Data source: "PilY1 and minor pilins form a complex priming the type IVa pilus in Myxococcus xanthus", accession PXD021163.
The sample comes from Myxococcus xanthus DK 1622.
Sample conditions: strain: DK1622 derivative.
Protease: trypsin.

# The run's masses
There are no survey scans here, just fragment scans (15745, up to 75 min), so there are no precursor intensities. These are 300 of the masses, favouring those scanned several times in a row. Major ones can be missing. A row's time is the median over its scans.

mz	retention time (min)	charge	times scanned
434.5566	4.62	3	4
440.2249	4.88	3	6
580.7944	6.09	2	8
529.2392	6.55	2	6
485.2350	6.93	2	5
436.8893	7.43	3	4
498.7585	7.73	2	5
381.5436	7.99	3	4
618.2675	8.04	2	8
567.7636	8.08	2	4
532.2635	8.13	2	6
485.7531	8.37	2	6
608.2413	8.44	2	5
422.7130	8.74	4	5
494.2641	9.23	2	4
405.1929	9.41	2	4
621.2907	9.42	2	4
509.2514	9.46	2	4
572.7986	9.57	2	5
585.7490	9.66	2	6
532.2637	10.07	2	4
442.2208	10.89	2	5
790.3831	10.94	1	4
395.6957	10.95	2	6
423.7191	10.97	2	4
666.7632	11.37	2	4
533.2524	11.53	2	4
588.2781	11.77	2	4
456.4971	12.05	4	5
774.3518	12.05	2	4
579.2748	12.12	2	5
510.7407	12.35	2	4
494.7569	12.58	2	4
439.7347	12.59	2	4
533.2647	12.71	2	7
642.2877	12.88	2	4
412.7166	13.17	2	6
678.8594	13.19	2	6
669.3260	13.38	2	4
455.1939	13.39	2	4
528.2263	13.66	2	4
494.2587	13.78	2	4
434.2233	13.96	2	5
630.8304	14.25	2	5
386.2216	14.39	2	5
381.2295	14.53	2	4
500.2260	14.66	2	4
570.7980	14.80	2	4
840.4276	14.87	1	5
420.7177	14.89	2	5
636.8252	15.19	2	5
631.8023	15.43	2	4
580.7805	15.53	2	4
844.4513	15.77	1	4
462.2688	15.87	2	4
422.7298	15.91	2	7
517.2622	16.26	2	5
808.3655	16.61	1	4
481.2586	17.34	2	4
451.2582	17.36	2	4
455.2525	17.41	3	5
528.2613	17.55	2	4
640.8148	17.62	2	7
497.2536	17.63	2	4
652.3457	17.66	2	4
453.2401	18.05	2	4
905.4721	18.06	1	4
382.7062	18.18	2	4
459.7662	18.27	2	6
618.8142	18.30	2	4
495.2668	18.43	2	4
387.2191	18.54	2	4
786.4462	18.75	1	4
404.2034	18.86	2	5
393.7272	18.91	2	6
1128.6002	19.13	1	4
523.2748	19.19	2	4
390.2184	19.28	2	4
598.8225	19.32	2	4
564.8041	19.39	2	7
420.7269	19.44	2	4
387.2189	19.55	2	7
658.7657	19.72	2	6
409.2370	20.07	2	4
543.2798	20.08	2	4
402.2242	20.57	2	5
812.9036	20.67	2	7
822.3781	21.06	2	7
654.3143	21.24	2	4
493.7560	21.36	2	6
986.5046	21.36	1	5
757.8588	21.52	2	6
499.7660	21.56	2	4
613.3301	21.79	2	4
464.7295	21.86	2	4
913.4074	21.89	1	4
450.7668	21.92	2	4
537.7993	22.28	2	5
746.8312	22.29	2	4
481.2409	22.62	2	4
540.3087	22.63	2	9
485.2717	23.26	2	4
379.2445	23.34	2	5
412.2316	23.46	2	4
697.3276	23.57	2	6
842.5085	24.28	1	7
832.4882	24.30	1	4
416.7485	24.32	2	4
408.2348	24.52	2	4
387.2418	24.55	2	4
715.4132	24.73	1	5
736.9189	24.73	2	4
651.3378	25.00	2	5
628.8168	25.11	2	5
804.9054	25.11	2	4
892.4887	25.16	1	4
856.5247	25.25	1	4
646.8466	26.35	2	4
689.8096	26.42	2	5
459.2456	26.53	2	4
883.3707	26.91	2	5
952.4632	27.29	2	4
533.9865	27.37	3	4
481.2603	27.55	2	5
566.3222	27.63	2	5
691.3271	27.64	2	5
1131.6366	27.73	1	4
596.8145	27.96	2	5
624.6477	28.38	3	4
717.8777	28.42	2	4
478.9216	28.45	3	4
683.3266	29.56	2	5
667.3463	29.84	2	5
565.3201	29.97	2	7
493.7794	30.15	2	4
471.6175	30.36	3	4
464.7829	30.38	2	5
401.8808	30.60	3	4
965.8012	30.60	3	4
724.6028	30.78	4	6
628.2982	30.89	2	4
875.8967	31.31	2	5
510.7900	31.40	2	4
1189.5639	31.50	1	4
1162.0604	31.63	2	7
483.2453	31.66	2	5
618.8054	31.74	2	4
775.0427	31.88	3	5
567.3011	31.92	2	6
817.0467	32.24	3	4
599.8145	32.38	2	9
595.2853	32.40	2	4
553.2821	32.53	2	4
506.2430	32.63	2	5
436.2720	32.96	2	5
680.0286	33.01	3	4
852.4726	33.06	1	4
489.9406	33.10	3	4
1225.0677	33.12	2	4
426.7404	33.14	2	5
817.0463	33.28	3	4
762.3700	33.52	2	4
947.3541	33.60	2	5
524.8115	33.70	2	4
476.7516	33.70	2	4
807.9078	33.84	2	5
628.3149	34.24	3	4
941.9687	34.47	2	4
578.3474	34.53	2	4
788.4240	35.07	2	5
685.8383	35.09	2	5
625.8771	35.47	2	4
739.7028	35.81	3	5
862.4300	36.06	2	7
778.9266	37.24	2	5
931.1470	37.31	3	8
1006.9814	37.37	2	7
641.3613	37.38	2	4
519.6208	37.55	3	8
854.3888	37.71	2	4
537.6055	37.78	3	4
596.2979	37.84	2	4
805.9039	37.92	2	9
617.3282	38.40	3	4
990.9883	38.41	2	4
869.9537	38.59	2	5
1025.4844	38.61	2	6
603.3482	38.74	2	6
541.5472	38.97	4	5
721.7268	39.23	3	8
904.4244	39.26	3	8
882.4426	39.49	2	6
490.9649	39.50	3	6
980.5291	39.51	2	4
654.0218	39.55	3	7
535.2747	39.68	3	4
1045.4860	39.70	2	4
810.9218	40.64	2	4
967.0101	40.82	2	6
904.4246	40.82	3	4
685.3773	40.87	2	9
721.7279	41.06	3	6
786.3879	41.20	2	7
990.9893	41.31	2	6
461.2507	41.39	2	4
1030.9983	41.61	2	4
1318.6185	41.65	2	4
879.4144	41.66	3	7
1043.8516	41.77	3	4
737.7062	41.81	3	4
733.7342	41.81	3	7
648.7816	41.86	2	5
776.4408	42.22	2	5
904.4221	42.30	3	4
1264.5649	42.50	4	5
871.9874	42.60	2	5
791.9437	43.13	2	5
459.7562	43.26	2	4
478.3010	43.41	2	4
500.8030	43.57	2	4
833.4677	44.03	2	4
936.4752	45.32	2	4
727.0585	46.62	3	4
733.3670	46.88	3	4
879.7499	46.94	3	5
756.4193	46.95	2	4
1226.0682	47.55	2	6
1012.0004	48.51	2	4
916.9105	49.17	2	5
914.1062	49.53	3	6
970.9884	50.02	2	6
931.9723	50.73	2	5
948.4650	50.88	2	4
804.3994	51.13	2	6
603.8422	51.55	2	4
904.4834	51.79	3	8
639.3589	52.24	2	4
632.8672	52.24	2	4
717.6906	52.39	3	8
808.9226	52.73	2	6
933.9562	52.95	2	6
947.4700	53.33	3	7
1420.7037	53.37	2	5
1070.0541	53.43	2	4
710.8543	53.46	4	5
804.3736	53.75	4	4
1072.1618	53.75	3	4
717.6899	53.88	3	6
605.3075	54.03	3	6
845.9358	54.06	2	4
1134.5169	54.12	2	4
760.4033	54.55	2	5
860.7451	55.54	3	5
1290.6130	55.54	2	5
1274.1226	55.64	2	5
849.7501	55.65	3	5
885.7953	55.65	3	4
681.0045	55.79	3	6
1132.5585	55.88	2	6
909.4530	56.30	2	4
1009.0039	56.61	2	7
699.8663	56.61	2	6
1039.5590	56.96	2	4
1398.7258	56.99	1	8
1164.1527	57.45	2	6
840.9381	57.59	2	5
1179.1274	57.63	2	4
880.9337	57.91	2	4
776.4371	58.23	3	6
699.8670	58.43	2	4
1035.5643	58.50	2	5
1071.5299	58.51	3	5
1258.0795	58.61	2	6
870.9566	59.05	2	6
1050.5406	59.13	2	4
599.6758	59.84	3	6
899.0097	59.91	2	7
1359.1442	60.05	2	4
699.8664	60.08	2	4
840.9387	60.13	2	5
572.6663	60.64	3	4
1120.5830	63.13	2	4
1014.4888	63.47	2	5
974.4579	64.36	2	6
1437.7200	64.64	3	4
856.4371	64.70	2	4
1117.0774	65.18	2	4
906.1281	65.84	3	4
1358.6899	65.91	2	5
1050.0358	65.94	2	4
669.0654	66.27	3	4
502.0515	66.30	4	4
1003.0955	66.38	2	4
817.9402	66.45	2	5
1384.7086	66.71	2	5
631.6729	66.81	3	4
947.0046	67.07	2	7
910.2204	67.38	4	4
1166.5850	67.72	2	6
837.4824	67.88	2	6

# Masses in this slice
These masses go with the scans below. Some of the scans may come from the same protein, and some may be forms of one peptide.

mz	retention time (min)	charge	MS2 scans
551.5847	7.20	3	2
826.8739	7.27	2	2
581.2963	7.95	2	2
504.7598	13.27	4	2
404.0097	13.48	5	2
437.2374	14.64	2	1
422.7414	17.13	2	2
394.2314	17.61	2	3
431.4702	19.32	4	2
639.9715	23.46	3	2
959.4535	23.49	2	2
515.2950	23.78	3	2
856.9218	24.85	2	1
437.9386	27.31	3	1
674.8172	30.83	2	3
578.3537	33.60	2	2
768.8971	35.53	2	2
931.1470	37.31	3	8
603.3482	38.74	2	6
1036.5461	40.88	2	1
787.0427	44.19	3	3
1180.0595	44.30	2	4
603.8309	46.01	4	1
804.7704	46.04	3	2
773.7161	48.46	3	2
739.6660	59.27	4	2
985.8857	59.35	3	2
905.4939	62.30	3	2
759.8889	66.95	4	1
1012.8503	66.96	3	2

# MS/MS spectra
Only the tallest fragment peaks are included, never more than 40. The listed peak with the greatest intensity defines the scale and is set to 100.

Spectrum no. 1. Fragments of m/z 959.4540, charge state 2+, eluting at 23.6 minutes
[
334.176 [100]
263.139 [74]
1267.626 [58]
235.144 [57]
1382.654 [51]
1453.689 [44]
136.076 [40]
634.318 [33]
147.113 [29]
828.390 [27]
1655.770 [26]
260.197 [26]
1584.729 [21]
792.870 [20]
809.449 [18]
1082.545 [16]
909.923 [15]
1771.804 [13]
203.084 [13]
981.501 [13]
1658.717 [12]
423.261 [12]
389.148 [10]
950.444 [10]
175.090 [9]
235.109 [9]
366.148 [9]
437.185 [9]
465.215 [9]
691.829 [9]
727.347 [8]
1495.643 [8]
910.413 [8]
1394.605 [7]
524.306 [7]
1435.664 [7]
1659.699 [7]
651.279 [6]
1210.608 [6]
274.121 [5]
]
Proposed peptide: VYAMADGQTGDRETYLK (very high)
Protein: Lipoprotein (MXAN_0659, Q1DEJ6)
What each peak is: imm Y = 136.076; y1 = 147.113; AM-CO internal = 175.090; AM internal = 203.084; YA internal = 235.109; a2 = 235.144; y2 = 260.197; b2 = 263.139; AMA internal = 274.121; b3 = 334.176; YAM internal = 366.148; AMAD internal = 389.148; y3 = 423.261; YAMA internal = 437.185; b4 = 465.215; y4 = 524.306; y11²⁺ = 634.318; b6 = 651.279; y12²⁺ = 691.829; y13²⁺ = 727.347; y14²⁺ = 792.870; y6 = 809.449; y15²⁺ = 828.390; y16²⁺ = 909.923; parent-H2O²⁺ = 950.444; y8 = 981.501; y9 = 1082.545; y10 = 1210.608; y11 = 1267.626; y12 = 1382.654; b13 = 1394.605; y13-H2O = 1435.664; y13 = 1453.689; b14 = 1495.643; y14 = 1584.729; y15 = 1655.770; b15 = 1658.717; b16 = 1771.804

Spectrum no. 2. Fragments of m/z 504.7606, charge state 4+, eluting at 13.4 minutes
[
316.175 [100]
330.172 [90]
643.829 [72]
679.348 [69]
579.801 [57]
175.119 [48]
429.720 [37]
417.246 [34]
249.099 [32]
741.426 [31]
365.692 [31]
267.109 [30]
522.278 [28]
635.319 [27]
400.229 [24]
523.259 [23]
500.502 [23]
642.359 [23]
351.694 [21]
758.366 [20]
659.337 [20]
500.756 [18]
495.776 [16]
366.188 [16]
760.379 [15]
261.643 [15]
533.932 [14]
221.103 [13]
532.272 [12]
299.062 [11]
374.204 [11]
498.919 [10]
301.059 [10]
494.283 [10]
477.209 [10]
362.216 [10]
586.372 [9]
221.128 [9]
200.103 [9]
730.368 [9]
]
Proposed peptide: HRVEHAQIMRPEDIER (very high)
Protein: Lipoprotein (MXAN_0659, Q1DEJ6)
What each peak is: y1 = 175.119; AQ internal = 200.103; EH-H2O internal = 249.099; b4²⁺ = 261.643; EH internal = 267.109; b5²⁺ = 330.172; b6²⁺ = 365.692; y3 = 417.246; b7²⁺ = 429.720; a4 = 494.283; y12³⁺ = 498.919; parent-NH3⁴⁺ = 500.502; parent-NH3⁴⁺ isotope = 500.756; b4 = 522.278; y8²⁺ = 523.259; y4 = 532.272; b13³⁺ = 533.932; y9²⁺ = 579.801; y10-NH3²⁺ = 635.319; y10²⁺ = 643.829; b5 = 659.337; y11²⁺ = 679.348; b6 = 730.368; y6 = 758.366

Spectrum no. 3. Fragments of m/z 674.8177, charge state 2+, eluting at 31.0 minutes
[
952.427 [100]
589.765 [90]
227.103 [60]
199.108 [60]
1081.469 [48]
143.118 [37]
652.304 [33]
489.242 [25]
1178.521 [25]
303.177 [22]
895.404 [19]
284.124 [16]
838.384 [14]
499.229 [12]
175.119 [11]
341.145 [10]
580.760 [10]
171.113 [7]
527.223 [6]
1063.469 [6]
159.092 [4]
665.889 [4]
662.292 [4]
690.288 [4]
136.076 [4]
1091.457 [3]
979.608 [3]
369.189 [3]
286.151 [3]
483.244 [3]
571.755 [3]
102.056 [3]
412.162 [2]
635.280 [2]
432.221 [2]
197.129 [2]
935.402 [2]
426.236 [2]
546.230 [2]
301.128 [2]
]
Proposed peptide: GLPEGGWYGEQR (very high)
Protein: Lipoprotein (MXAN_0659, Q1DEJ6)
What each peak is: imm E = 102.056; imm Y = 136.076; a2 = 143.118; imm W = 159.092; b2 = 171.113; y1 = 175.119; PE-CO internal = 199.108; PE internal = 227.103; PEG internal = 284.124; y2-NH3 = 286.151; GGW internal = 301.128; y2 = 303.177; PEGG internal = 341.145; y3 = 432.221; y4 = 489.242; PEGGW internal = 527.223; y10-H2O²⁺ = 580.760; y10²⁺ = 589.765; y5-NH3 = 635.280; y5 = 652.304; PEGGWY internal = 690.288; y6 = 838.384; y7 = 895.404; y8-NH3 = 935.402; y8 = 952.427; y9-H2O = 1063.469; y9 = 1081.469; y10 = 1178.521

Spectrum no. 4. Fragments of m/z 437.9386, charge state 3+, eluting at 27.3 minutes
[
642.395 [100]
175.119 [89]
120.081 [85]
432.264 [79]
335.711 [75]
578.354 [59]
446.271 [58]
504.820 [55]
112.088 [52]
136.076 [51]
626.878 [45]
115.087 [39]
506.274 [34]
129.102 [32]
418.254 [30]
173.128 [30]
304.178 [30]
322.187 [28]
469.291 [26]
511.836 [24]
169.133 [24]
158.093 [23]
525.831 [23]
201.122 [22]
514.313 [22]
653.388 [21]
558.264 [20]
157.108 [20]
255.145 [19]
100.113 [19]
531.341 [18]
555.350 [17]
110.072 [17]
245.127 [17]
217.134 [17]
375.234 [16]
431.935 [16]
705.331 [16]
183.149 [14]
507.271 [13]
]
Proposed peptide: RFPLRPVALSR (very high)
Protein: Lipoprotein (MXAN_0659, Q1DEJ6)
What each peak is: imm R-NH3 = 112.088; imm F = 120.081; y1-H2O = 157.108; y1-NH3 = 158.093; LS-CO internal = 173.128; y1 = 175.119; LS internal = 201.122; y2-NH3 = 245.127; b2 = 304.178; b5²⁺ = 335.711; y3 = 375.234; parent-H2O³⁺ = 431.935; parent-NH3³⁺ = 432.264; y4 = 446.271; b8²⁺ = 469.291; y9²⁺ = 504.820; b4 = 514.313; b9²⁺ = 525.831; y10²⁺ = 578.354; y6 = 642.395; b5-NH3 = 653.388

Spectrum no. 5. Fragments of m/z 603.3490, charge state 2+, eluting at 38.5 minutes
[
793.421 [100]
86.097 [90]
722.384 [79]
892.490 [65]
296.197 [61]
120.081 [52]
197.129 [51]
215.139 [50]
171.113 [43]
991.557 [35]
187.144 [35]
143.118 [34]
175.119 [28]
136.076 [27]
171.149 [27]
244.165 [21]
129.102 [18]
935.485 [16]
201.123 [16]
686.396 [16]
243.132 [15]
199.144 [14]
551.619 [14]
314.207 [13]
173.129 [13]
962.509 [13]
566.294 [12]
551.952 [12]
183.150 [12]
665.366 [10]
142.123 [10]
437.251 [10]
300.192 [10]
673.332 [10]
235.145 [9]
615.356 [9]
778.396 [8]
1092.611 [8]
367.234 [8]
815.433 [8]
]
Proposed peptide: LTVVAGVEVYR (very high)
Protein: Lipoprotein (MXAN_0659, Q1DEJ6)
What each peak is: imm L/I = 86.097; imm Y = 136.076; VA-CO internal = 143.118; VA internal = 171.113; VV-CO internal = 171.149; TV-CO internal = 173.129; y1 = 175.119; a2 = 187.144; b2-H2O = 197.129; VV internal = 199.144; TV internal = 201.123; b2 = 215.139; b3-H2O = 296.197; TVV internal = 300.192; b3 = 314.207; y3 = 437.251; y4 = 566.294; y5 = 665.366; y6 = 722.384; y7 = 793.421; y8 = 892.490; y9 = 991.557; y10 = 1092.611

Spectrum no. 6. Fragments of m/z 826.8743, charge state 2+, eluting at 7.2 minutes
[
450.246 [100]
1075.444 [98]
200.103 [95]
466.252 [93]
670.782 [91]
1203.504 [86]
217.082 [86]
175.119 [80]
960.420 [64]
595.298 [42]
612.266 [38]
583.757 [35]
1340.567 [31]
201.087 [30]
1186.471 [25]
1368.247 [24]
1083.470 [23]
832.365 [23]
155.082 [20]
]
Proposed peptide: GAALHQDYSDEPGHR (very high)
Protein: Lipoprotein (MXAN_0659, Q1DEJ6)
What each peak is: PG internal = 155.082; y1 = 175.119; b3 = 200.103; b5 = 450.246; y4 = 466.252; y5 = 595.298; y11²⁺ = 670.782; y8 = 960.420; y9 = 1075.444; y10-NH3 = 1186.471; y10 = 1203.504; y11 = 1340.567

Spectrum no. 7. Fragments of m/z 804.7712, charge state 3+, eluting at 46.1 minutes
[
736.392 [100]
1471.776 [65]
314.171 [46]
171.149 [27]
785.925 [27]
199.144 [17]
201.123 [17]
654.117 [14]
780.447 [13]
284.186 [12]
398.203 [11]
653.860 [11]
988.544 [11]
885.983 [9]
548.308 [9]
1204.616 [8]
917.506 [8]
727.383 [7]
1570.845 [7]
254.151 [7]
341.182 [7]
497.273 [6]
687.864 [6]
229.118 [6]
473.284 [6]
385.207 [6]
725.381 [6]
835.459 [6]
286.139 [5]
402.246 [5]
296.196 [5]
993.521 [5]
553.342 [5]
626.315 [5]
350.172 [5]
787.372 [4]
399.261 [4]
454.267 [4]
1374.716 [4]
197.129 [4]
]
Proposed peptide: VVDLGSATVVPGLTDAHGHLAGLGR (very high)
Protein: Lipoprotein (MXAN_0659, Q1DEJ6)
What each peak is: a2 = 171.149; VP internal = 197.129; b2 = 199.144; TV internal = 201.123; DL internal = 229.118; VPG internal = 254.151; DLG internal = 286.139; VVP internal = 296.196; b3 = 314.171; VDLG internal = 385.207; y4 = 402.246; y5 = 473.284; y14²⁺ = 687.864; b8-H2O = 725.381; y15-H2O²⁺ = 727.383; y15²⁺ = 736.392; y8 = 780.447; y16²⁺ = 785.925; y17²⁺ = 835.459; y18²⁺ = 885.983; y9 = 917.506; y10 = 988.544; y21²⁺ = 993.521; y12 = 1204.616; y14 = 1374.716; y15 = 1471.776; y16 = 1570.845

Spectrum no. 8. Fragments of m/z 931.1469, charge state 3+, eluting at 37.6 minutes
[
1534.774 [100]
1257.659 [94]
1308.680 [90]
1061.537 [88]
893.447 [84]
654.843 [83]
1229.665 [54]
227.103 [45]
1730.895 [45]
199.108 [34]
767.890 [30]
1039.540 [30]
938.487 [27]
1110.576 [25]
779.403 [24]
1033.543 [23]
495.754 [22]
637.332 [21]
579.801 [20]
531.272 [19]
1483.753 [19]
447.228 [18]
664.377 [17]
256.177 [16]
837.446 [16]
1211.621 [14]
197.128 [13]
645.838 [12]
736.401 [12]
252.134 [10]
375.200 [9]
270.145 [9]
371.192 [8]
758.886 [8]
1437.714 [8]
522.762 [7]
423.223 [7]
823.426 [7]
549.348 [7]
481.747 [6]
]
Proposed peptide: RVPPVDDNPAPVPEPTATTTVYVAER (very high)
Protein: Lipoprotein (MXAN_0659, Q1DEJ6)
What each peak is: VP internal = 197.128; PT internal = 199.108; PE internal = 227.103; PTA-H2O internal = 252.134; b2 = 256.177; PTA internal = 270.145; PTAT internal = 371.192; y3 = 375.200; PVPE internal = 423.223; b8²⁺ = 447.228; b9²⁺ = 495.754; b10-NH3²⁺ = 522.762; b10²⁺ = 531.272; b5 = 549.348; b11²⁺ = 579.801; y5 = 637.332; y12-H2O²⁺ = 645.838; y12²⁺ = 654.843; b6 = 664.377; y6 = 736.401; y14-H2O²⁺ = 758.886; y14²⁺ = 767.890; b7 = 779.403; y7 = 837.446; b8 = 893.447; y8 = 938.487; a10 = 1033.543; y9 = 1039.540; b10 = 1061.537; y10 = 1110.576; y11 = 1211.621; a12 = 1229.665; b12 = 1257.659; y12 = 1308.680; y13 = 1437.714; b14 = 1483.753; y14 = 1534.774; y16 = 1730.895

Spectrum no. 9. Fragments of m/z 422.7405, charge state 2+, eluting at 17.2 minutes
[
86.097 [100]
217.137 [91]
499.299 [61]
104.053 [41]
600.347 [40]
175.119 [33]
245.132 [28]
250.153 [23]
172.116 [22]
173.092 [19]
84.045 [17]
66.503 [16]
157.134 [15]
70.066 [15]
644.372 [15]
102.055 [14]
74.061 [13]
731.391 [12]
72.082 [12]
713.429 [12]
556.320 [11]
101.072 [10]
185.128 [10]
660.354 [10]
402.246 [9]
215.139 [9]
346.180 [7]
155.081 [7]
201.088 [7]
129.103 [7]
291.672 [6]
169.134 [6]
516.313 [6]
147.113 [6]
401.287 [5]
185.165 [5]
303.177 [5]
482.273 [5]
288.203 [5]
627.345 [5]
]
Proposed peptide: MLTPVQR (very high)
Protein: Pilus biogenesis protein, TadE family (MXAN_0354, Q1DFE5)
What each peak is: imm P = 70.066; imm V = 72.082; imm T = 74.061; imm Q-NH3 = 84.045; imm L/I = 86.097; imm Q = 101.072; imm M = 104.053; y1 = 175.119; LT internal = 215.139; a2 = 217.137; b2 = 245.132; y4²⁺ = 250.153; y5-H2O²⁺ = 291.672; y2 = 303.177; b3 = 346.180; y3 = 402.246; y4-NH3 = 482.273; y4 = 499.299; y5 = 600.347; y6 = 713.429

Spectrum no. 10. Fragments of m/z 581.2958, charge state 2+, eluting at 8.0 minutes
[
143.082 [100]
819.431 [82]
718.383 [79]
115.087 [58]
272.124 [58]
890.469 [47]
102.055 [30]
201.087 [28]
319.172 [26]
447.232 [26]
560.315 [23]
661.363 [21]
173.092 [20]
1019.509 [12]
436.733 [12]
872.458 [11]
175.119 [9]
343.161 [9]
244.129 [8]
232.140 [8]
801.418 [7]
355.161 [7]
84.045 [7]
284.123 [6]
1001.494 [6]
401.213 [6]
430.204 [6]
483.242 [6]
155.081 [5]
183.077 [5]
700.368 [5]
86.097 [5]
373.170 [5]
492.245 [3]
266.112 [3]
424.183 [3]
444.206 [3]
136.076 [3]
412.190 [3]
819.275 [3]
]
Proposed peptide: AAEATGTLQSGR (very high)
Protein: Lipoprotein (MXAN_0659, Q1DEJ6)
What each peak is: imm E-H2O = 84.045; imm L/I = 86.097; imm E = 102.055; a2 = 115.087; b2 = 143.082; AT-H2O internal = 155.081; AT internal = 173.092; y1 = 175.119; AE-H2O internal = 183.077; AE internal = 201.087; y2 = 232.140; a3 = 244.129; b3 = 272.124; y3 = 319.172; b4 = 343.161; AEAT internal = 373.170; y8-H2O²⁺ = 401.213; y4-NH3 = 430.204; y9-H2O²⁺ = 436.733; b5 = 444.206; y4 = 447.232; y5 = 560.315; y6 = 661.363; y7-H2O = 700.368; y7 = 718.383; y8-H2O = 801.418; y8 = 819.431; y9-H2O = 872.458; y9 = 890.469; y10-H2O = 1001.494; y10 = 1019.509

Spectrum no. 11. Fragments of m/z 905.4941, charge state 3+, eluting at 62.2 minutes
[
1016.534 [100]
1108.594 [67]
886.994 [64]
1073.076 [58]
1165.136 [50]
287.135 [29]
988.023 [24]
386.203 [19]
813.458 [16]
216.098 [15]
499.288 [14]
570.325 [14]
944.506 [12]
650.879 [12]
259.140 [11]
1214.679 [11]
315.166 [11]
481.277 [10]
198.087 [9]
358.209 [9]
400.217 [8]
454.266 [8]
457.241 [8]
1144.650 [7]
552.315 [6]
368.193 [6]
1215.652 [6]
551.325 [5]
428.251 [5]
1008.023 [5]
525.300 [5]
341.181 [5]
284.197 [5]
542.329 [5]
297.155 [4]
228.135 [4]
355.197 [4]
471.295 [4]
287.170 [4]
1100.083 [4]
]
Proposed peptide: ASGAVLALGSDFPVERPNVLAGLYAAR (high)
Protein: Lipoprotein (MXAN_0659, Q1DEJ6)
What each peak is: b3-H2O = 198.087; b3 = 216.098; GAV internal = 228.135; a4 = 259.140; AVL internal = 284.197; b4 = 287.135; SGAV internal = 315.166; a5 = 358.209; b5-H2O = 368.193; b5 = 386.203; a6 = 471.295; b6-H2O = 481.277; b6 = 499.288; a7 = 542.329; b7-H2O = 552.315; b7 = 570.325; y12²⁺ = 650.879; y15²⁺ = 813.458; y16²⁺ = 886.994; y17²⁺ = 944.506; y18²⁺ = 988.023; y19-NH3²⁺ = 1008.023; y19²⁺ = 1016.534; y20²⁺ = 1073.076; y21-NH3²⁺ = 1100.083; y21²⁺ = 1108.594; y11 = 1144.650; y22²⁺ = 1165.136; y23²⁺ = 1214.679

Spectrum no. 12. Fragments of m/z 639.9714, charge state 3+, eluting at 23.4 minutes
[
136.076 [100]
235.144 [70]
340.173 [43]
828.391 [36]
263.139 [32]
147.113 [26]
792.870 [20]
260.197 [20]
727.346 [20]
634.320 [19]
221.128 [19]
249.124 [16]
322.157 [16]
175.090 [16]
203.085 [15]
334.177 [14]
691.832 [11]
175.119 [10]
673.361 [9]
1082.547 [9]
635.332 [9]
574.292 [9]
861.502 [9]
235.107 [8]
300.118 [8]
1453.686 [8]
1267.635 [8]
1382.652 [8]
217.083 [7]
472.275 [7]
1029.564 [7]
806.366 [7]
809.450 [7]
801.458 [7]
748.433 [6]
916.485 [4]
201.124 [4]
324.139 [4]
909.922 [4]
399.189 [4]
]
The same neutral mass as scan 1, at another charge and at about the same time. Shared peaks include that scan's y11²⁺, y12, y12²⁺, y13, y13²⁺, y14²⁺, y15²⁺ and y16²⁺.
Proposed peptide: VYAMADGQTGDRETYLK (very high)
Protein: Lipoprotein (MXAN_0659, Q1DEJ6)
What each peak is: imm Y = 136.076; y1 = 147.113; AM-CO internal = 175.090; AM internal = 203.085; YA internal = 235.107; a2 = 235.144; y2 = 260.197; b2 = 263.139; b3 = 334.177; y11²⁺ = 634.320; y5-H2O = 635.332; y12²⁺ = 691.832; y13²⁺ = 727.346; y14²⁺ = 792.870; y6 = 809.450; y15²⁺ = 828.391; y16²⁺ = 909.922; y9 = 1082.547; y11 = 1267.635; y12 = 1382.652; y13 = 1453.686

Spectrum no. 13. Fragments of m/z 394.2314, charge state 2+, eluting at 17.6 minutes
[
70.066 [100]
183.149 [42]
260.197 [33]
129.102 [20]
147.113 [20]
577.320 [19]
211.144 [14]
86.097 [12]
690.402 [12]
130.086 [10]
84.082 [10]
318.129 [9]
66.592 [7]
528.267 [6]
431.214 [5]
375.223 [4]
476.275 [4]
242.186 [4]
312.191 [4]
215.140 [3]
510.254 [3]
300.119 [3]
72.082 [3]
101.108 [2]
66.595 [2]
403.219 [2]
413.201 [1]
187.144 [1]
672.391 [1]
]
Proposed peptide: PLTTDLK (high); else SLTEPLK (very low)
What each peak is, assuming the first: imm P = 70.066; imm K-NH3 = 84.082; imm L/I = 86.097; imm K = 101.108; y1-H2O = 129.102; y1-NH3 = 130.086; y1 = 147.113; a2 = 183.149; LT-CO internal = 187.144; b2 = 211.144; LT internal = 215.140; y2-H2O = 242.186; y2 = 260.197; TTD-H2O internal = 300.119; b3 = 312.191; TTD internal = 318.129; y3 = 375.223; LTTD internal = 431.214; y4 = 476.275; b5-H2O = 510.254; b5 = 528.267; y5 = 577.320; y6-H2O = 672.391; y6 = 690.402

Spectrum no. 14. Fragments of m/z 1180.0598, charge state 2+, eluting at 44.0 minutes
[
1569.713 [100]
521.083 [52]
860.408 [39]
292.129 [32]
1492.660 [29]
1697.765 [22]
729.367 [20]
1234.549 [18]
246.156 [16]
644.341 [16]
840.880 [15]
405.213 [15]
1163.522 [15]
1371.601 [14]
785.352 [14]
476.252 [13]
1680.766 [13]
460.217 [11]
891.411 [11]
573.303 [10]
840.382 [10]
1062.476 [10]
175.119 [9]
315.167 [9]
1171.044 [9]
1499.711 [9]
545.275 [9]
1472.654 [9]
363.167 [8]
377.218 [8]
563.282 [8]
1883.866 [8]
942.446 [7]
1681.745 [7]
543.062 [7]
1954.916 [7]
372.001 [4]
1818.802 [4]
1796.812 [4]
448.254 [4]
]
Proposed peptide: SGFIASVQPTHATSDMPWAEAR (very high)
Protein: Lipoprotein (MXAN_0659, Q1DEJ6)
What each peak is: y1 = 175.119; y2 = 246.156; b3 = 292.129; SVQ internal = 315.167; a4 = 377.218; b4 = 405.213; a5 = 448.254; b5 = 476.252; b6-H2O = 545.275; b6 = 563.282; b7-H2O = 644.341; y6 = 729.367; y14²⁺ = 785.352; y15-H2O²⁺ = 840.382; y15-NH3²⁺ = 840.880; y7 = 860.408; y17²⁺ = 942.446; y9 = 1062.476; y10 = 1163.522; parent-H2O²⁺ = 1171.044; y11 = 1234.549; y12 = 1371.601; y13 = 1472.654; b15 = 1499.711; y14 = 1569.713; y15 = 1697.765; y17 = 1883.866; y18 = 1954.916

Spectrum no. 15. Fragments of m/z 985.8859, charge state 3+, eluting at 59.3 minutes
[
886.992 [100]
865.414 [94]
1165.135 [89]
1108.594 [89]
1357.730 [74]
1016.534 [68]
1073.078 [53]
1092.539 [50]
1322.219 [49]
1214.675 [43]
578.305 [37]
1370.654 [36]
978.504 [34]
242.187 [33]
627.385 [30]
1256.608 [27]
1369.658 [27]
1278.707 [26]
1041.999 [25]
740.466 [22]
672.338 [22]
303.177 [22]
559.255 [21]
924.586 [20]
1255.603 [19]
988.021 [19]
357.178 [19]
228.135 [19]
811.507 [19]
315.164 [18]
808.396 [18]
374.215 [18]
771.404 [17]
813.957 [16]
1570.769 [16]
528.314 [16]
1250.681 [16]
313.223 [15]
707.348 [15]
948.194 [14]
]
Relative to scan 11, this peptide measures about 241.18 Da heavier. Recurring here: that scan's y16²⁺, y18²⁺, y19²⁺, y20²⁺, y21²⁺, y22²⁺ and y23²⁺. Shifted by that mass: that scan's b4 to 528.314 (b6 here), b5 to 627.385 (b7 here), b6 to 740.466 (b8 here), b7 to 811.507 (b9 here).
Proposed peptide: LKASGAVLALGSDFPVERPNVLAGLYAAR (high)
Protein: Lipoprotein (MXAN_0659, Q1DEJ6)
What each peak is: GAV internal = 228.135; b2 = 242.187; b3 = 313.223; SGAV internal = 315.164; b6 = 528.314; b7 = 627.385; b8 = 740.466; b9 = 811.507; y16²⁺ = 886.992; b10 = 924.586; y28³⁺ = 948.194; y18²⁺ = 988.021; y19²⁺ = 1016.534; y20²⁺ = 1073.078; y21²⁺ = 1108.594; y22²⁺ = 1165.135; y23²⁺ = 1214.675; y25²⁺ = 1278.707; y26²⁺ = 1322.219; y27²⁺ = 1357.730
Likely interfering peptide: MADGLALVTPGEAGTSLNYNLGTEGFAGAR [z=3] - y3 = 303.177; y4 = 374.215; b6 = 559.255; y6 = 578.305; b7 = 672.338; y7 = 707.348; b8 = 771.404; y8 = 808.396; y9 = 865.414; y10 = 978.504; y11 = 1092.539; y12 = 1255.603; y13 = 1369.658

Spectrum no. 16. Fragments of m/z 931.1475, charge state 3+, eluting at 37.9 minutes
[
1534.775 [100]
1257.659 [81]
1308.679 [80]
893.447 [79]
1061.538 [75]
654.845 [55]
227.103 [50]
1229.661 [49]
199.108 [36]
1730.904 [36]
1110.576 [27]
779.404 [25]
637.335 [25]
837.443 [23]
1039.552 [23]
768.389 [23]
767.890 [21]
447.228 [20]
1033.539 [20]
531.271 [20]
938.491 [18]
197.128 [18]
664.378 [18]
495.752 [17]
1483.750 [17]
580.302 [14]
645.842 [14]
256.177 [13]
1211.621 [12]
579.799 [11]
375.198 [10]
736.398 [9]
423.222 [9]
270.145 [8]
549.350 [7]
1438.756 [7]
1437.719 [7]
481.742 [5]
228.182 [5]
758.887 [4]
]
Same precursor as scan 8 and at about the same time. Shared peaks include scan 8's y10, y11, y12, y12²⁺, y13, y14, y14²⁺ and y16.
Proposed peptide: RVPPVDDNPAPVPEPTATTTVYVAER (very high)
Protein: Lipoprotein (MXAN_0659, Q1DEJ6)
What each peak is: VP internal = 197.128; PT internal = 199.108; PE internal = 227.103; a2 = 228.182; b2 = 256.177; PTA internal = 270.145; y3 = 375.198; PVPE internal = 423.222; b8²⁺ = 447.228; b9²⁺ = 495.752; b10²⁺ = 531.271; b5 = 549.350; b11²⁺ = 579.799; b11²⁺ isotope = 580.302; y5 = 637.335; y12-H2O²⁺ = 645.842; y12²⁺ = 654.845; b6 = 664.378; y6 = 736.398; y14-H2O²⁺ = 758.887; y14²⁺ = 767.890; y14²⁺ isotope = 768.389; b7 = 779.404; y7 = 837.443; b8 = 893.447; y8 = 938.491; a10 = 1033.539; y9 = 1039.552; b10 = 1061.538; y10 = 1110.576; y11 = 1211.621; a12 = 1229.661; b12 = 1257.659; y12 = 1308.679; y13 = 1437.719; b14 = 1483.750; y14 = 1534.775; y16 = 1730.904

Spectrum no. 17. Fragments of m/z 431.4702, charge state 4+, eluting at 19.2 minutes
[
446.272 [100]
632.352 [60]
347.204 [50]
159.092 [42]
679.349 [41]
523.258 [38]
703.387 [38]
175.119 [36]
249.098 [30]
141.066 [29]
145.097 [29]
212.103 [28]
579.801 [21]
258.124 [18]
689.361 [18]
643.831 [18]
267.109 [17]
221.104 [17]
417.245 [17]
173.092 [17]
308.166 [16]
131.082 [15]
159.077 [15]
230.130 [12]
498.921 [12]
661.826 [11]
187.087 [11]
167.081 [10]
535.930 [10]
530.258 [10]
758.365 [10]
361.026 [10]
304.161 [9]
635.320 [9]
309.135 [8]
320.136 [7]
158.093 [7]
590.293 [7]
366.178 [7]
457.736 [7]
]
Relative to scan 2, this peptide measures about 293.16 Da lighter. Shared peaks include scan 2's y1, y3, y6, y8²⁺, y9²⁺, y10²⁺, y11²⁺ and y12³⁺. Moved by the same mass: that scan's b5 to 366.178 (b3 here).
Proposed peptide: VEHAQIMRPEDIER (very high)
Protein: Lipoprotein (MXAN_0659, Q1DEJ6)
What each peak is: y1-NH3 = 158.093; y1 = 175.119; y4-NH3²⁺ = 258.124; y2 = 304.161; b3 = 366.178; y3 = 417.245; y7²⁺ = 457.736; y12³⁺ = 498.921; y8²⁺ = 523.258; y9²⁺ = 579.801; y10-NH3²⁺ = 635.320; y10²⁺ = 643.831; y11²⁺ = 679.349; y6 = 758.365

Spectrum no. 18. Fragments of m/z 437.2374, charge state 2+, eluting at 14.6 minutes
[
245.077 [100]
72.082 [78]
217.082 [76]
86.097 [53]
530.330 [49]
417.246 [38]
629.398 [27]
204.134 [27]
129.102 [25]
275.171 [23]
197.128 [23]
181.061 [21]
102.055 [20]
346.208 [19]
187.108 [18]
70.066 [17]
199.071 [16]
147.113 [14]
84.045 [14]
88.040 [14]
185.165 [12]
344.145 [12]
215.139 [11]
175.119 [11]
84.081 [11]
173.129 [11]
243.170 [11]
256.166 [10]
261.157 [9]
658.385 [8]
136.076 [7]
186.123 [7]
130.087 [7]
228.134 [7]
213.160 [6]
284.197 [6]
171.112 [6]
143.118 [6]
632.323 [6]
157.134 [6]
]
Proposed peptide: DEVLAAAGK (very high)
Protein: Lipoprotein (MXAN_0659, Q1DEJ6)
What each peak is: imm V = 72.082; imm E-H2O = 84.045; imm K-NH3 = 84.081; imm L/I = 86.097; a1 = 88.040; imm E = 102.055; y1-H2O = 129.102; y1-NH3 = 130.087; y1 = 147.113; VL-CO internal = 185.165; y2-H2O = 186.123; y2-NH3 = 187.108; y2 = 204.134; VL internal = 213.160; a2 = 217.082; b2 = 245.077; LAA internal = 256.166; y3 = 275.171; VLA internal = 284.197; b3 = 344.145; y4 = 346.208; y5 = 417.246; y6 = 530.330; y7 = 629.398

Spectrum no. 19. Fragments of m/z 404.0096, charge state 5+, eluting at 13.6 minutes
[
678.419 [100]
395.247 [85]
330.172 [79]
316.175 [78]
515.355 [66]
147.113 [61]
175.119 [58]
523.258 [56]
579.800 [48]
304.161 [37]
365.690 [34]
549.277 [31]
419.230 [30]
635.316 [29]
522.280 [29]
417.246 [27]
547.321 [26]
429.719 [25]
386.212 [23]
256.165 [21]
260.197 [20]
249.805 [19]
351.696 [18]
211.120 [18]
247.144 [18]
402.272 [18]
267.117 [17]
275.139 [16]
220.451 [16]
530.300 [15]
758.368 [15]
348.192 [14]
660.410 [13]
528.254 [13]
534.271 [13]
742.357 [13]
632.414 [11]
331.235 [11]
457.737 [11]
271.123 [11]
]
Same neutral mass as scan 2, in a different charge state and at about the same time. Shared peaks include that scan's b5²⁺, b6²⁺, b7²⁺, y1, y3, y6, y8²⁺ and y9²⁺.
Proposed peptide: HRVEHAQIMRPEDIER (very high)
Protein: Lipoprotein (MXAN_0659, Q1DEJ6)
What each peak is: y1 = 175.119; b5³⁺ = 220.451; y2 = 304.161; b5²⁺ = 330.172; b6²⁺ = 365.690; y3 = 417.246; b7²⁺ = 429.719; y7²⁺ = 457.737; b4 = 522.280; y8²⁺ = 523.258; y9²⁺ = 579.800; y10-NH3²⁺ = 635.316; y6 = 758.368

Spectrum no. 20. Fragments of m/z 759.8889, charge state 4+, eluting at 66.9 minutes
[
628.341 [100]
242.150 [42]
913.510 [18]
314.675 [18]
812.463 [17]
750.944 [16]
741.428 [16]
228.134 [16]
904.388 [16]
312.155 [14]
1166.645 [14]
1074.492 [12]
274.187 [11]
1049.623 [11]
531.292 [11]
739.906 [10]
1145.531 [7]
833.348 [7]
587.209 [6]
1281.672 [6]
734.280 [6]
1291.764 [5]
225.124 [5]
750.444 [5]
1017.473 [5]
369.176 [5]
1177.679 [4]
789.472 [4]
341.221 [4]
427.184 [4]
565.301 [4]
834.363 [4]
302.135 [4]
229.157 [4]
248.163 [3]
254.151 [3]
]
Proposed peptide: LQPGMDADFVALSVDPVDGPVTALPGAEVR (high)
Protein: Lipoprotein (MXAN_0659, Q1DEJ6)
What each peak is: b2-NH3 = 225.124; b2 = 242.150; GPV internal = 254.151; y2 = 274.187; SVD internal = 302.135; VDP internal = 312.155; y6²⁺ = 314.675; PVDG internal = 369.176; DPVD internal = 427.184; y5 = 531.292; PVDGPV internal = 565.301; PGMDAD internal = 587.209; y6 = 628.341; y7 = 741.428; y8 = 812.463; y9 = 913.510; b10 = 1074.492; b11 = 1145.531; y12 = 1166.645; y13 = 1281.672

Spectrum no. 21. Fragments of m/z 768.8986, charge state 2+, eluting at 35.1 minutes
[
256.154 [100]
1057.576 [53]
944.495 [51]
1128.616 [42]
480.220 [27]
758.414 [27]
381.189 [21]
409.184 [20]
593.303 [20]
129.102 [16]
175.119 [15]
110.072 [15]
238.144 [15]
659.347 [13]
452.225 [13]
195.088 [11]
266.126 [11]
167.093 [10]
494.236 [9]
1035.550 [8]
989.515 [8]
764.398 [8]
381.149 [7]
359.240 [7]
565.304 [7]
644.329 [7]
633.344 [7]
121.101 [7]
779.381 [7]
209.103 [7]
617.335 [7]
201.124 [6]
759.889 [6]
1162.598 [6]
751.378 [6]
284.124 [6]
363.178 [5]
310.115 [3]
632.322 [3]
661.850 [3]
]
Proposed peptide: VDGHALWVNGEALR (very high)
Protein: Lipoprotein (MXAN_0659, Q1DEJ6)
What each peak is: imm H = 110.072; GH-CO internal = 167.093; y1 = 175.119; GH internal = 195.088; HA internal = 209.103; GHA internal = 266.126; DGH internal = 310.115; y3 = 359.240; DGHA internal = 381.149; b7-H2O²⁺ = 381.189; b4 = 409.184; a5 = 452.225; b5 = 480.220; b6 = 593.303; y11²⁺ = 633.344; y6 = 659.347; y12²⁺ = 661.850; y7 = 758.414; parent-H2O²⁺ = 759.889; b7 = 779.381; y8 = 944.495; y9 = 1057.576; y10 = 1128.616

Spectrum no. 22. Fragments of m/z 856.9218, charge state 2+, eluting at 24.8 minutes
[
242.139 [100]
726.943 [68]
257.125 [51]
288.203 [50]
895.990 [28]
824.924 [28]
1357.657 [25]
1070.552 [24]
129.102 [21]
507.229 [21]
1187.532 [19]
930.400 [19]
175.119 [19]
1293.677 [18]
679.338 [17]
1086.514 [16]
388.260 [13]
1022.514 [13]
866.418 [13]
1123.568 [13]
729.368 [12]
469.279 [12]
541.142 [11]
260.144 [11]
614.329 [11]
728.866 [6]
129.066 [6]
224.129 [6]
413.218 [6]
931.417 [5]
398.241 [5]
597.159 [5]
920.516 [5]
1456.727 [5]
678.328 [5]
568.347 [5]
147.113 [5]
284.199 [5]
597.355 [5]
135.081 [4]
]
Proposed peptide: GAQVGLTGVHDAGM[+15.9949]DLR (very high)
Protein: Lipoprotein (MXAN_0659, Q1DEJ6)
What each peak is: b2 = 129.066; y1 = 175.119; b3 = 257.125; y2 = 288.203; QVGL internal = 398.241; b5 = 413.218; y6-CH4SO = 614.329; y6 = 678.328; y13²⁺ = 679.338; y14²⁺ = 728.866; parent-CH4SO²⁺ = 824.924; y8-CH4SO = 866.418; y8 = 930.400; y10 = 1086.514; y13 = 1357.657; y14 = 1456.727

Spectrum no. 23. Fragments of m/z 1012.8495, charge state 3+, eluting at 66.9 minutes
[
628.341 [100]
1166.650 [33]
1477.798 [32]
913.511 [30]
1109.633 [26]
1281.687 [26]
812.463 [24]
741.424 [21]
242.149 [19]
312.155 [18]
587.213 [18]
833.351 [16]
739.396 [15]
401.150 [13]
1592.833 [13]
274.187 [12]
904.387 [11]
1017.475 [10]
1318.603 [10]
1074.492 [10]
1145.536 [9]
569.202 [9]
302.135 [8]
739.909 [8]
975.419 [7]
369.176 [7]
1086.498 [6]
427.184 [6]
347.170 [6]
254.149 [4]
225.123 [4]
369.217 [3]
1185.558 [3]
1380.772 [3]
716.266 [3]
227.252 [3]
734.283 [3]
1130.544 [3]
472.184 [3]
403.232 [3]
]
The same neutral mass as scan 20, in a different charge state and at about the same time. The peaks in common include scan 20's b11, y2, y6, y7, y8, y9, y12 and y13.
Proposed peptide: LQPGMDADFVALSVDPVDGPVTALPGAEVR (very high)
Protein: Lipoprotein (MXAN_0659, Q1DEJ6)
What each peak is: b2-NH3 = 225.123; b2 = 242.149; GPV internal = 254.149; y2 = 274.187; SVD internal = 302.135; VDP internal = 312.155; PVDG internal = 369.176; PGMD internal = 401.150; y3 = 403.232; DPVD internal = 427.184; PGMDA internal = 472.184; PGMDAD internal = 587.213; y6 = 628.341; y15²⁺ = 739.396; y7 = 741.424; y8 = 812.463; y9 = 913.511; b9 = 975.419; b10 = 1074.492; y11 = 1109.633; b11 = 1145.536; y12 = 1166.650; y13 = 1281.687; y15 = 1477.798; y16 = 1592.833

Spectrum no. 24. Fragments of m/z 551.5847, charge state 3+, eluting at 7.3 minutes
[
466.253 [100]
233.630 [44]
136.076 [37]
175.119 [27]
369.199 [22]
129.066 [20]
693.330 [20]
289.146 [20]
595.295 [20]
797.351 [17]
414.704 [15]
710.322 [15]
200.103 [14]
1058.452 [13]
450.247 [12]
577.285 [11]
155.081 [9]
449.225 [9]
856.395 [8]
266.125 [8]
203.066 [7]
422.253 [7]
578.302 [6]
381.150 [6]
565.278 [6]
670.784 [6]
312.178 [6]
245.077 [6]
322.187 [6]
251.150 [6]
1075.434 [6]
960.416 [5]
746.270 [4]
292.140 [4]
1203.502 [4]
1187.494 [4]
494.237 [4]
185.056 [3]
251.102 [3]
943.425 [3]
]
Same neutral mass as scan 6, in a different charge state and at about the same time. Shared peaks include scan 6's b5, y1, y4, y5, y8, y9, y10 and y11²⁺.
Proposed peptide: GAALHQDYSDEPGHR (very high)
Protein: Lipoprotein (MXAN_0659, Q1DEJ6)
What each peak is: b2 = 129.066; imm Y = 136.076; PG internal = 155.081; y1 = 175.119; SD-H2O internal = 185.056; b3 = 200.103; SD internal = 203.066; y4²⁺ = 233.630; DE internal = 245.077; YS internal = 251.102; LH internal = 251.150; HQ internal = 266.125; y5-H2O²⁺ = 289.146; PGH internal = 292.140; y2 = 312.178; ALH internal = 322.187; y3 = 369.199; HQD internal = 381.150; a5 = 422.253; y4-NH3 = 449.225; b5 = 450.247; y4 = 466.253; LHQD internal = 494.237; y5-H2O = 577.285; b6 = 578.302; y5 = 595.295; y11²⁺ = 670.784; b7 = 693.330; y6 = 710.322; y7 = 797.351; b8 = 856.395; b9 = 943.425; y8 = 960.416; b10 = 1058.452; y9 = 1075.434; b11 = 1187.494; y10 = 1203.502

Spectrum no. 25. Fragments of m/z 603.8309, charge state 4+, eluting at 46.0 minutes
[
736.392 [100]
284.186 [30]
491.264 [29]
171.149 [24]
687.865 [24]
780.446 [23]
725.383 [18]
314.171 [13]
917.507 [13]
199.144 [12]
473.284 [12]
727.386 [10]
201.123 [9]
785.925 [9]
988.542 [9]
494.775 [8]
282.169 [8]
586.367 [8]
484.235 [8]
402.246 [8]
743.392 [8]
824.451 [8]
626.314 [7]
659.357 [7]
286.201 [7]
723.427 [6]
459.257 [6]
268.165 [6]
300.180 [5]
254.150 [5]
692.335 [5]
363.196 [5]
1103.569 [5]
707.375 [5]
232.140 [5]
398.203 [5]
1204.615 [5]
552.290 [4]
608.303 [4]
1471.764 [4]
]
Same neutral mass as scan 7, in a different charge state and at about the same time. Shared peaks include that scan's y8, y9, y10, y12, y14²⁺, y15, y15²⁺ and y16²⁺.
Proposed peptide: VVDLGSATVVPGLTDAHGHLAGLGR (very high)
Protein: Lipoprotein (MXAN_0659, Q1DEJ6)
What each peak is: a2 = 171.149; b2 = 199.144; TV internal = 201.123; y2 = 232.140; VPG internal = 254.150; PGL internal = 268.165; b3 = 314.171; y4 = 402.246; y9²⁺ = 459.257; y5 = 473.284; y15³⁺ = 491.264; y10²⁺ = 494.775; y11²⁺ = 552.290; y6 = 586.367; y13²⁺ = 659.357; y14²⁺ = 687.865; y7 = 723.427; b8-H2O = 725.383; y15-H2O²⁺ = 727.386; y15²⁺ = 736.392; b8 = 743.392; y8 = 780.446; y16²⁺ = 785.925; b9-H2O = 824.451; y9 = 917.507; y10 = 988.542; y11 = 1103.569; y12 = 1204.615; y15 = 1471.764

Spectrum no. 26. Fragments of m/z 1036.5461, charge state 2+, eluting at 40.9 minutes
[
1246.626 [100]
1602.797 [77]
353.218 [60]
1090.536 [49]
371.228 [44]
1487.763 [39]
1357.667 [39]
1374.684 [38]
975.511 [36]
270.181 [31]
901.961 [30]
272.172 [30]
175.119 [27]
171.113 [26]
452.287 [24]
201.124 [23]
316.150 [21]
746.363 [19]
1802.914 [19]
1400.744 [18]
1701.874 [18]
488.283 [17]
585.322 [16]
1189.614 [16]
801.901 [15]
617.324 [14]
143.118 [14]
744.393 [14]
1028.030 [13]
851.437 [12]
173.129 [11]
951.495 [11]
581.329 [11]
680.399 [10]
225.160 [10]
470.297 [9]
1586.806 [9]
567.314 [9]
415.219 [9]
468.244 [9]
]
Proposed peptide: GLVTVDLQGVDTKEEALER (very high)
Protein: Lipoprotein (MXAN_0659, Q1DEJ6)
What each peak is: a2 = 143.118; b2 = 171.113; VT-CO internal = 173.129; y1 = 175.119; VT internal = 201.124; b3 = 270.181; TVD internal = 316.150; b4-H2O = 353.218; b4 = 371.228; VTVD internal = 415.219; b5-H2O = 452.287; b5 = 470.297; y4 = 488.283; b6-H2O = 567.314; b6 = 585.322; y5 = 617.324; b7-H2O = 680.399; y13²⁺ = 744.393; y6 = 746.363; y14²⁺ = 801.901; y15²⁺ = 851.437; y16²⁺ = 901.961; y17²⁺ = 951.495; y8 = 975.511; parent-NH3²⁺ = 1028.030; y9 = 1090.536; y10 = 1189.614; y11 = 1246.626; y12-NH3 = 1357.667; y12 = 1374.684; y13 = 1487.763; y14 = 1602.797; y15 = 1701.874; y16 = 1802.914

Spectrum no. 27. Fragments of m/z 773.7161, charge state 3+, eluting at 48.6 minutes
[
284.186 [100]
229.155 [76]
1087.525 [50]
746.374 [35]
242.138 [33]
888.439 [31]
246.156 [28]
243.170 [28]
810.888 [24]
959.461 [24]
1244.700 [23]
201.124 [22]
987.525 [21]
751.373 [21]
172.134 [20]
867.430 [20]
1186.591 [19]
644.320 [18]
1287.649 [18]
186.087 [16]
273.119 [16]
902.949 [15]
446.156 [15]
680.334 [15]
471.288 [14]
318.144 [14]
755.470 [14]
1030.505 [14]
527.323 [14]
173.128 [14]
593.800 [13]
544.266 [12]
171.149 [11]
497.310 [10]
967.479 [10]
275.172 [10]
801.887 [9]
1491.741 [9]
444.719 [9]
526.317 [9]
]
Proposed peptide: LSGQEALEGFTVGAAHASFAEAR (very high)
Protein: Lipoprotein (MXAN_0659, Q1DEJ6)
What each peak is: a2 = 173.128; GQ internal = 186.087; b2 = 201.124; y2 = 246.156; SGQ internal = 273.119; y8²⁺ = 444.719; y11²⁺ = 544.266; y12²⁺ = 593.800; y13²⁺ = 644.320; y6 = 680.334; y15²⁺ = 746.374; y7 = 751.373; y16-H2O²⁺ = 801.887; y16²⁺ = 810.888; y17²⁺ = 867.430; y8 = 888.439; y18²⁺ = 902.949; y9 = 959.461; y19²⁺ = 967.479; y10 = 1030.505; y11 = 1087.525; y12 = 1186.591; y13 = 1287.649; y15 = 1491.741

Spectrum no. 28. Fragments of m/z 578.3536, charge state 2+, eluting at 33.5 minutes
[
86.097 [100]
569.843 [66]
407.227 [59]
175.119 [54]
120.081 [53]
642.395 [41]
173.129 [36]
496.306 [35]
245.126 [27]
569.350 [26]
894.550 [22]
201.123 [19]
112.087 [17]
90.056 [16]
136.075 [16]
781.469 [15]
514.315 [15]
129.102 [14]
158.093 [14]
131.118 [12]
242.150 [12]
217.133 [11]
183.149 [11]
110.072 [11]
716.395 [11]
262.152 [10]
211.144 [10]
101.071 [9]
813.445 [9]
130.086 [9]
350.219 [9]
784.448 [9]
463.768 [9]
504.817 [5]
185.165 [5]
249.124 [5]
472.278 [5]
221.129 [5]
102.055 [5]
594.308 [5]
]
Compared with scan 4, the neutral mass is about 156.10 Da lighter. Recurring here: that scan's y1, y6 and y9²⁺.
Proposed peptide: FPLRPVALSR (very high)
Protein: Lipoprotein (MXAN_0659, Q1DEJ6)
What each peak is: imm L/I = 86.097; imm R-NH3 = 112.087; imm F = 120.081; y1-NH3 = 158.093; LS-CO internal = 173.129; y1 = 175.119; PL-CO internal = 183.149; LS internal = 201.123; PL internal = 211.144; a2 = 217.133; b2 = 245.126; y2 = 262.152; b4-H2O = 496.306; y9²⁺ = 504.817; b4 = 514.315; parent-H2O²⁺ = 569.350; parent-NH3²⁺ = 569.843; y6 = 642.395; b7 = 781.469; b8 = 894.550

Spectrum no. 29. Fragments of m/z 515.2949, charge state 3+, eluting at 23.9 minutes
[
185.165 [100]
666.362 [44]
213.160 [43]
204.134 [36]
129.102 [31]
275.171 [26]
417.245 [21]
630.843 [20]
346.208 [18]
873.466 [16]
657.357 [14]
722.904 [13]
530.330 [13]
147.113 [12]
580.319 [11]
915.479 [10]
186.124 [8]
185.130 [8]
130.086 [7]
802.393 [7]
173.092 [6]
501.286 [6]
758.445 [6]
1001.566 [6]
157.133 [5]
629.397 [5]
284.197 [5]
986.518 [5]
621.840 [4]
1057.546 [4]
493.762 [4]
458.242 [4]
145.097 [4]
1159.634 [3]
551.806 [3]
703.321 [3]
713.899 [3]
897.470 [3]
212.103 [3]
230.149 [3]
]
Relative to scan 18, the neutral mass is about 670.40 Da heavier. The peaks in common include scan 18's y1, y2, y3, y4, y5, y6 and y7. Moved by the same mass: that scan's b2 to 915.479 (b9 here).
Proposed peptide: VLATGTKDEVLAAAGK (very high)
Protein: Lipoprotein (MXAN_0659, Q1DEJ6)
What each peak is: y1-H2O = 129.102; y1-NH3 = 130.086; AT-CO internal = 145.097; y1 = 147.113; LA-CO internal = 157.133; AT internal = 173.092; LA internal = 185.130; a2 = 185.165; y2-H2O = 186.124; y2 = 204.134; b2 = 213.160; TK internal = 230.149; y3 = 275.171; b3 = 284.197; y4 = 346.208; y5 = 417.245; b9²⁺ = 458.242; y10²⁺ = 501.286; y6 = 530.330; y11²⁺ = 551.806; y12²⁺ = 580.319; y13-H2O²⁺ = 621.840; y7 = 629.397; y13²⁺ = 630.843; y14-H2O²⁺ = 657.357; y14²⁺ = 666.362; y15-H2O²⁺ = 713.899; y15²⁺ = 722.904; y8 = 758.445; y9 = 873.466; b9-H2O = 897.470; b9 = 915.479; y10 = 1001.566; y12 = 1159.634

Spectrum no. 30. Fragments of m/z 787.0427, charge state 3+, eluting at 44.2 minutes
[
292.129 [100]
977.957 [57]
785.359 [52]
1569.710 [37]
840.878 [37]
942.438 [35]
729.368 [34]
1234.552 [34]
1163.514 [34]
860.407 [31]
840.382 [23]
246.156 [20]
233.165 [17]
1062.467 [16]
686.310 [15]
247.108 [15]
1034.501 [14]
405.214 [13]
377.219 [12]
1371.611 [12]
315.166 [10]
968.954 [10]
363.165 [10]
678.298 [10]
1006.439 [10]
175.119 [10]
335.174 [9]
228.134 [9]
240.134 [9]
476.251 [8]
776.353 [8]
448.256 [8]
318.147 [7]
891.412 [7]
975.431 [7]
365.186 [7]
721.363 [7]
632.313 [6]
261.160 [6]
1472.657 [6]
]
The same neutral mass as scan 14, in a different charge state and at about the same time. The peaks in common include that scan's y9, y10, y11, y12, y13, y14, y14²⁺ and y17²⁺.
Proposed peptide: SGFIASVQPTHATSDMPWAEAR (very high)
Protein: Lipoprotein (MXAN_0659, Q1DEJ6)
What each peak is: y1 = 175.119; VQ internal = 228.134; FI-CO internal = 233.165; y2 = 246.156; FI internal = 261.160; b3 = 292.129; SVQ internal = 315.166; y6²⁺ = 365.186; a4 = 377.219; b4 = 405.214; a5 = 448.256; b5 = 476.251; y5 = 632.313; y12²⁺ = 686.310; y6 = 729.368; y14-H2O²⁺ = 776.353; y14²⁺ = 785.359; y15-H2O²⁺ = 840.382; y15-NH3²⁺ = 840.878; y7 = 860.407; y17²⁺ = 942.438; y18-H2O²⁺ = 968.954; y8 = 975.431; y18²⁺ = 977.957; y19²⁺ = 1034.501; y9 = 1062.467; y10 = 1163.514; y11 = 1234.552; y12 = 1371.611; y13 = 1472.657; y14 = 1569.710

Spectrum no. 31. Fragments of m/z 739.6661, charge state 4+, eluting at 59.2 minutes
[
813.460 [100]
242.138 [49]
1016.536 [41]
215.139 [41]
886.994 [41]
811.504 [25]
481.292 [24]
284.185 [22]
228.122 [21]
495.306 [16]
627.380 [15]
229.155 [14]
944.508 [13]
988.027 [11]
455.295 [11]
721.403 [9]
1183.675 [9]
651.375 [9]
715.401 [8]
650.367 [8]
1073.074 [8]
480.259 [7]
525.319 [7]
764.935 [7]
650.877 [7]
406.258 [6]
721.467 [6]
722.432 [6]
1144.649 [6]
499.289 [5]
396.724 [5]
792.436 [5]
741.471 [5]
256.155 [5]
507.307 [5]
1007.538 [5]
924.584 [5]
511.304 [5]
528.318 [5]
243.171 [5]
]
Same neutral mass as scan 15, at another charge and at about the same time. The peaks in common include scan 15's b6, b7, b9, b10, y16²⁺, y18²⁺, y19²⁺ and y20²⁺.
Proposed peptide: LKASGAVLALGSDFPVERPNVLAGLYAAR (very high)
Protein: Lipoprotein (MXAN_0659, Q1DEJ6)
What each peak is: b9²⁺ = 406.258; y4 = 480.259; b6 = 528.318; b7 = 627.380; y6 = 650.367; y12²⁺ = 650.877; y12²⁺ isotope = 651.375; y13²⁺ = 715.401; y7 = 721.403; y14²⁺ = 764.935; b9 = 811.504; y15²⁺ = 813.460; y16²⁺ = 886.994; b10 = 924.584; y17²⁺ = 944.508; y18²⁺ = 988.027; y19-H2O²⁺ = 1007.538; y19²⁺ = 1016.536; y20²⁺ = 1073.074; y11 = 1144.649; b13 = 1183.675

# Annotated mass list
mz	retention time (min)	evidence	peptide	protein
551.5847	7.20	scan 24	GAALHQDYSDEPGHR	Lipoprotein (Q1DEJ6)
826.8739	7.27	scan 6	GAALHQDYSDEPGHR	Lipoprotein (Q1DEJ6)
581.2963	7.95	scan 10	AAEATGTLQSGR	Lipoprotein (Q1DEJ6)
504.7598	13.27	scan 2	HRVEHAQIMRPEDIER	Lipoprotein (Q1DEJ6)
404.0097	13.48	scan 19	HRVEHAQIMRPEDIER	Lipoprotein (Q1DEJ6)
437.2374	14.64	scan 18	DEVLAAAGK	Lipoprotein (Q1DEJ6)
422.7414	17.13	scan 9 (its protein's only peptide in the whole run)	MLTPVQR	Pilus biogenesis protein, TadE family (Q1DFE5) (rests on one peptide)
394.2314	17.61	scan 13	PLTTDLK	-
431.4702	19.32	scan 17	VEHAQIMRPEDIER	Lipoprotein (Q1DEJ6)
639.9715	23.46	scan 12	VYAMADGQTGDRETYLK	Lipoprotein (Q1DEJ6)
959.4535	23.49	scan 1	VYAMADGQTGDRETYLK	Lipoprotein (Q1DEJ6)
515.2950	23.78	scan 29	VLATGTKDEVLAAAGK	Lipoprotein (Q1DEJ6)
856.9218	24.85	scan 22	GAQVGLTGVHDAGM[+15.9949]DLR	Lipoprotein (Q1DEJ6)
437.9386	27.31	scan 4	RFPLRPVALSR	Lipoprotein (Q1DEJ6)
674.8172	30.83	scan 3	GLPEGGWYGEQR	Lipoprotein (Q1DEJ6)
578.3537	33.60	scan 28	FPLRPVALSR	Lipoprotein (Q1DEJ6)
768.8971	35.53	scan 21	VDGHALWVNGEALR	Lipoprotein (Q1DEJ6)
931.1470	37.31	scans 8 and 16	RVPPVDDNPAPVPEPTATTTVYVAER	Lipoprotein (Q1DEJ6)
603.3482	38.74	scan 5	LTVVAGVEVYR	Lipoprotein (Q1DEJ6)
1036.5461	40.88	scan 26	GLVTVDLQGVDTKEEALER	Lipoprotein (Q1DEJ6)
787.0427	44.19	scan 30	SGFIASVQPTHATSDMPWAEAR	Lipoprotein (Q1DEJ6)
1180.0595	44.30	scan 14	SGFIASVQPTHATSDMPWAEAR	Lipoprotein (Q1DEJ6)
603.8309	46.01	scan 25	VVDLGSATVVPGLTDAHGHLAGLGR	Lipoprotein (Q1DEJ6)
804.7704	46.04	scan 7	VVDLGSATVVPGLTDAHGHLAGLGR	Lipoprotein (Q1DEJ6)
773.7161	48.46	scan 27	LSGQEALEGFTVGAAHASFAEAR	Lipoprotein (Q1DEJ6)
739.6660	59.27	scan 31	LKASGAVLALGSDFPVERPNVLAGLYAAR	Lipoprotein (Q1DEJ6)
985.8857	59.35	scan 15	LKASGAVLALGSDFPVERPNVLAGLYAAR	Lipoprotein (Q1DEJ6)
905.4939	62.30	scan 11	ASGAVLALGSDFPVERPNVLAGLYAAR	Lipoprotein (Q1DEJ6)
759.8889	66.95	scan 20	LQPGMDADFVALSVDPVDGPVTALPGAEVR	Lipoprotein (Q1DEJ6)
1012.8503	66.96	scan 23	LQPGMDADFVALSVDPVDGPVTALPGAEVR	Lipoprotein (Q1DEJ6)

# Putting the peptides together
- Scans 1, 2, 3, 4, 5, 6, 7, 8, 10, 11, 12, 14, 15, 16, 17, 18, 19, 20, 21, 22, 23, 24, 25, 26, 27, 28, 29, 30 and 31: 21 peptides of Lipoprotein (MXAN_0659, Q1DEJ6). These scans cover residues 53-78, 99-114, 118-161, 199-223, 282-298, 316-332, 358-372, 416-443, 447-468, 483-511, 518-552 and 556-596 of its 600 residues.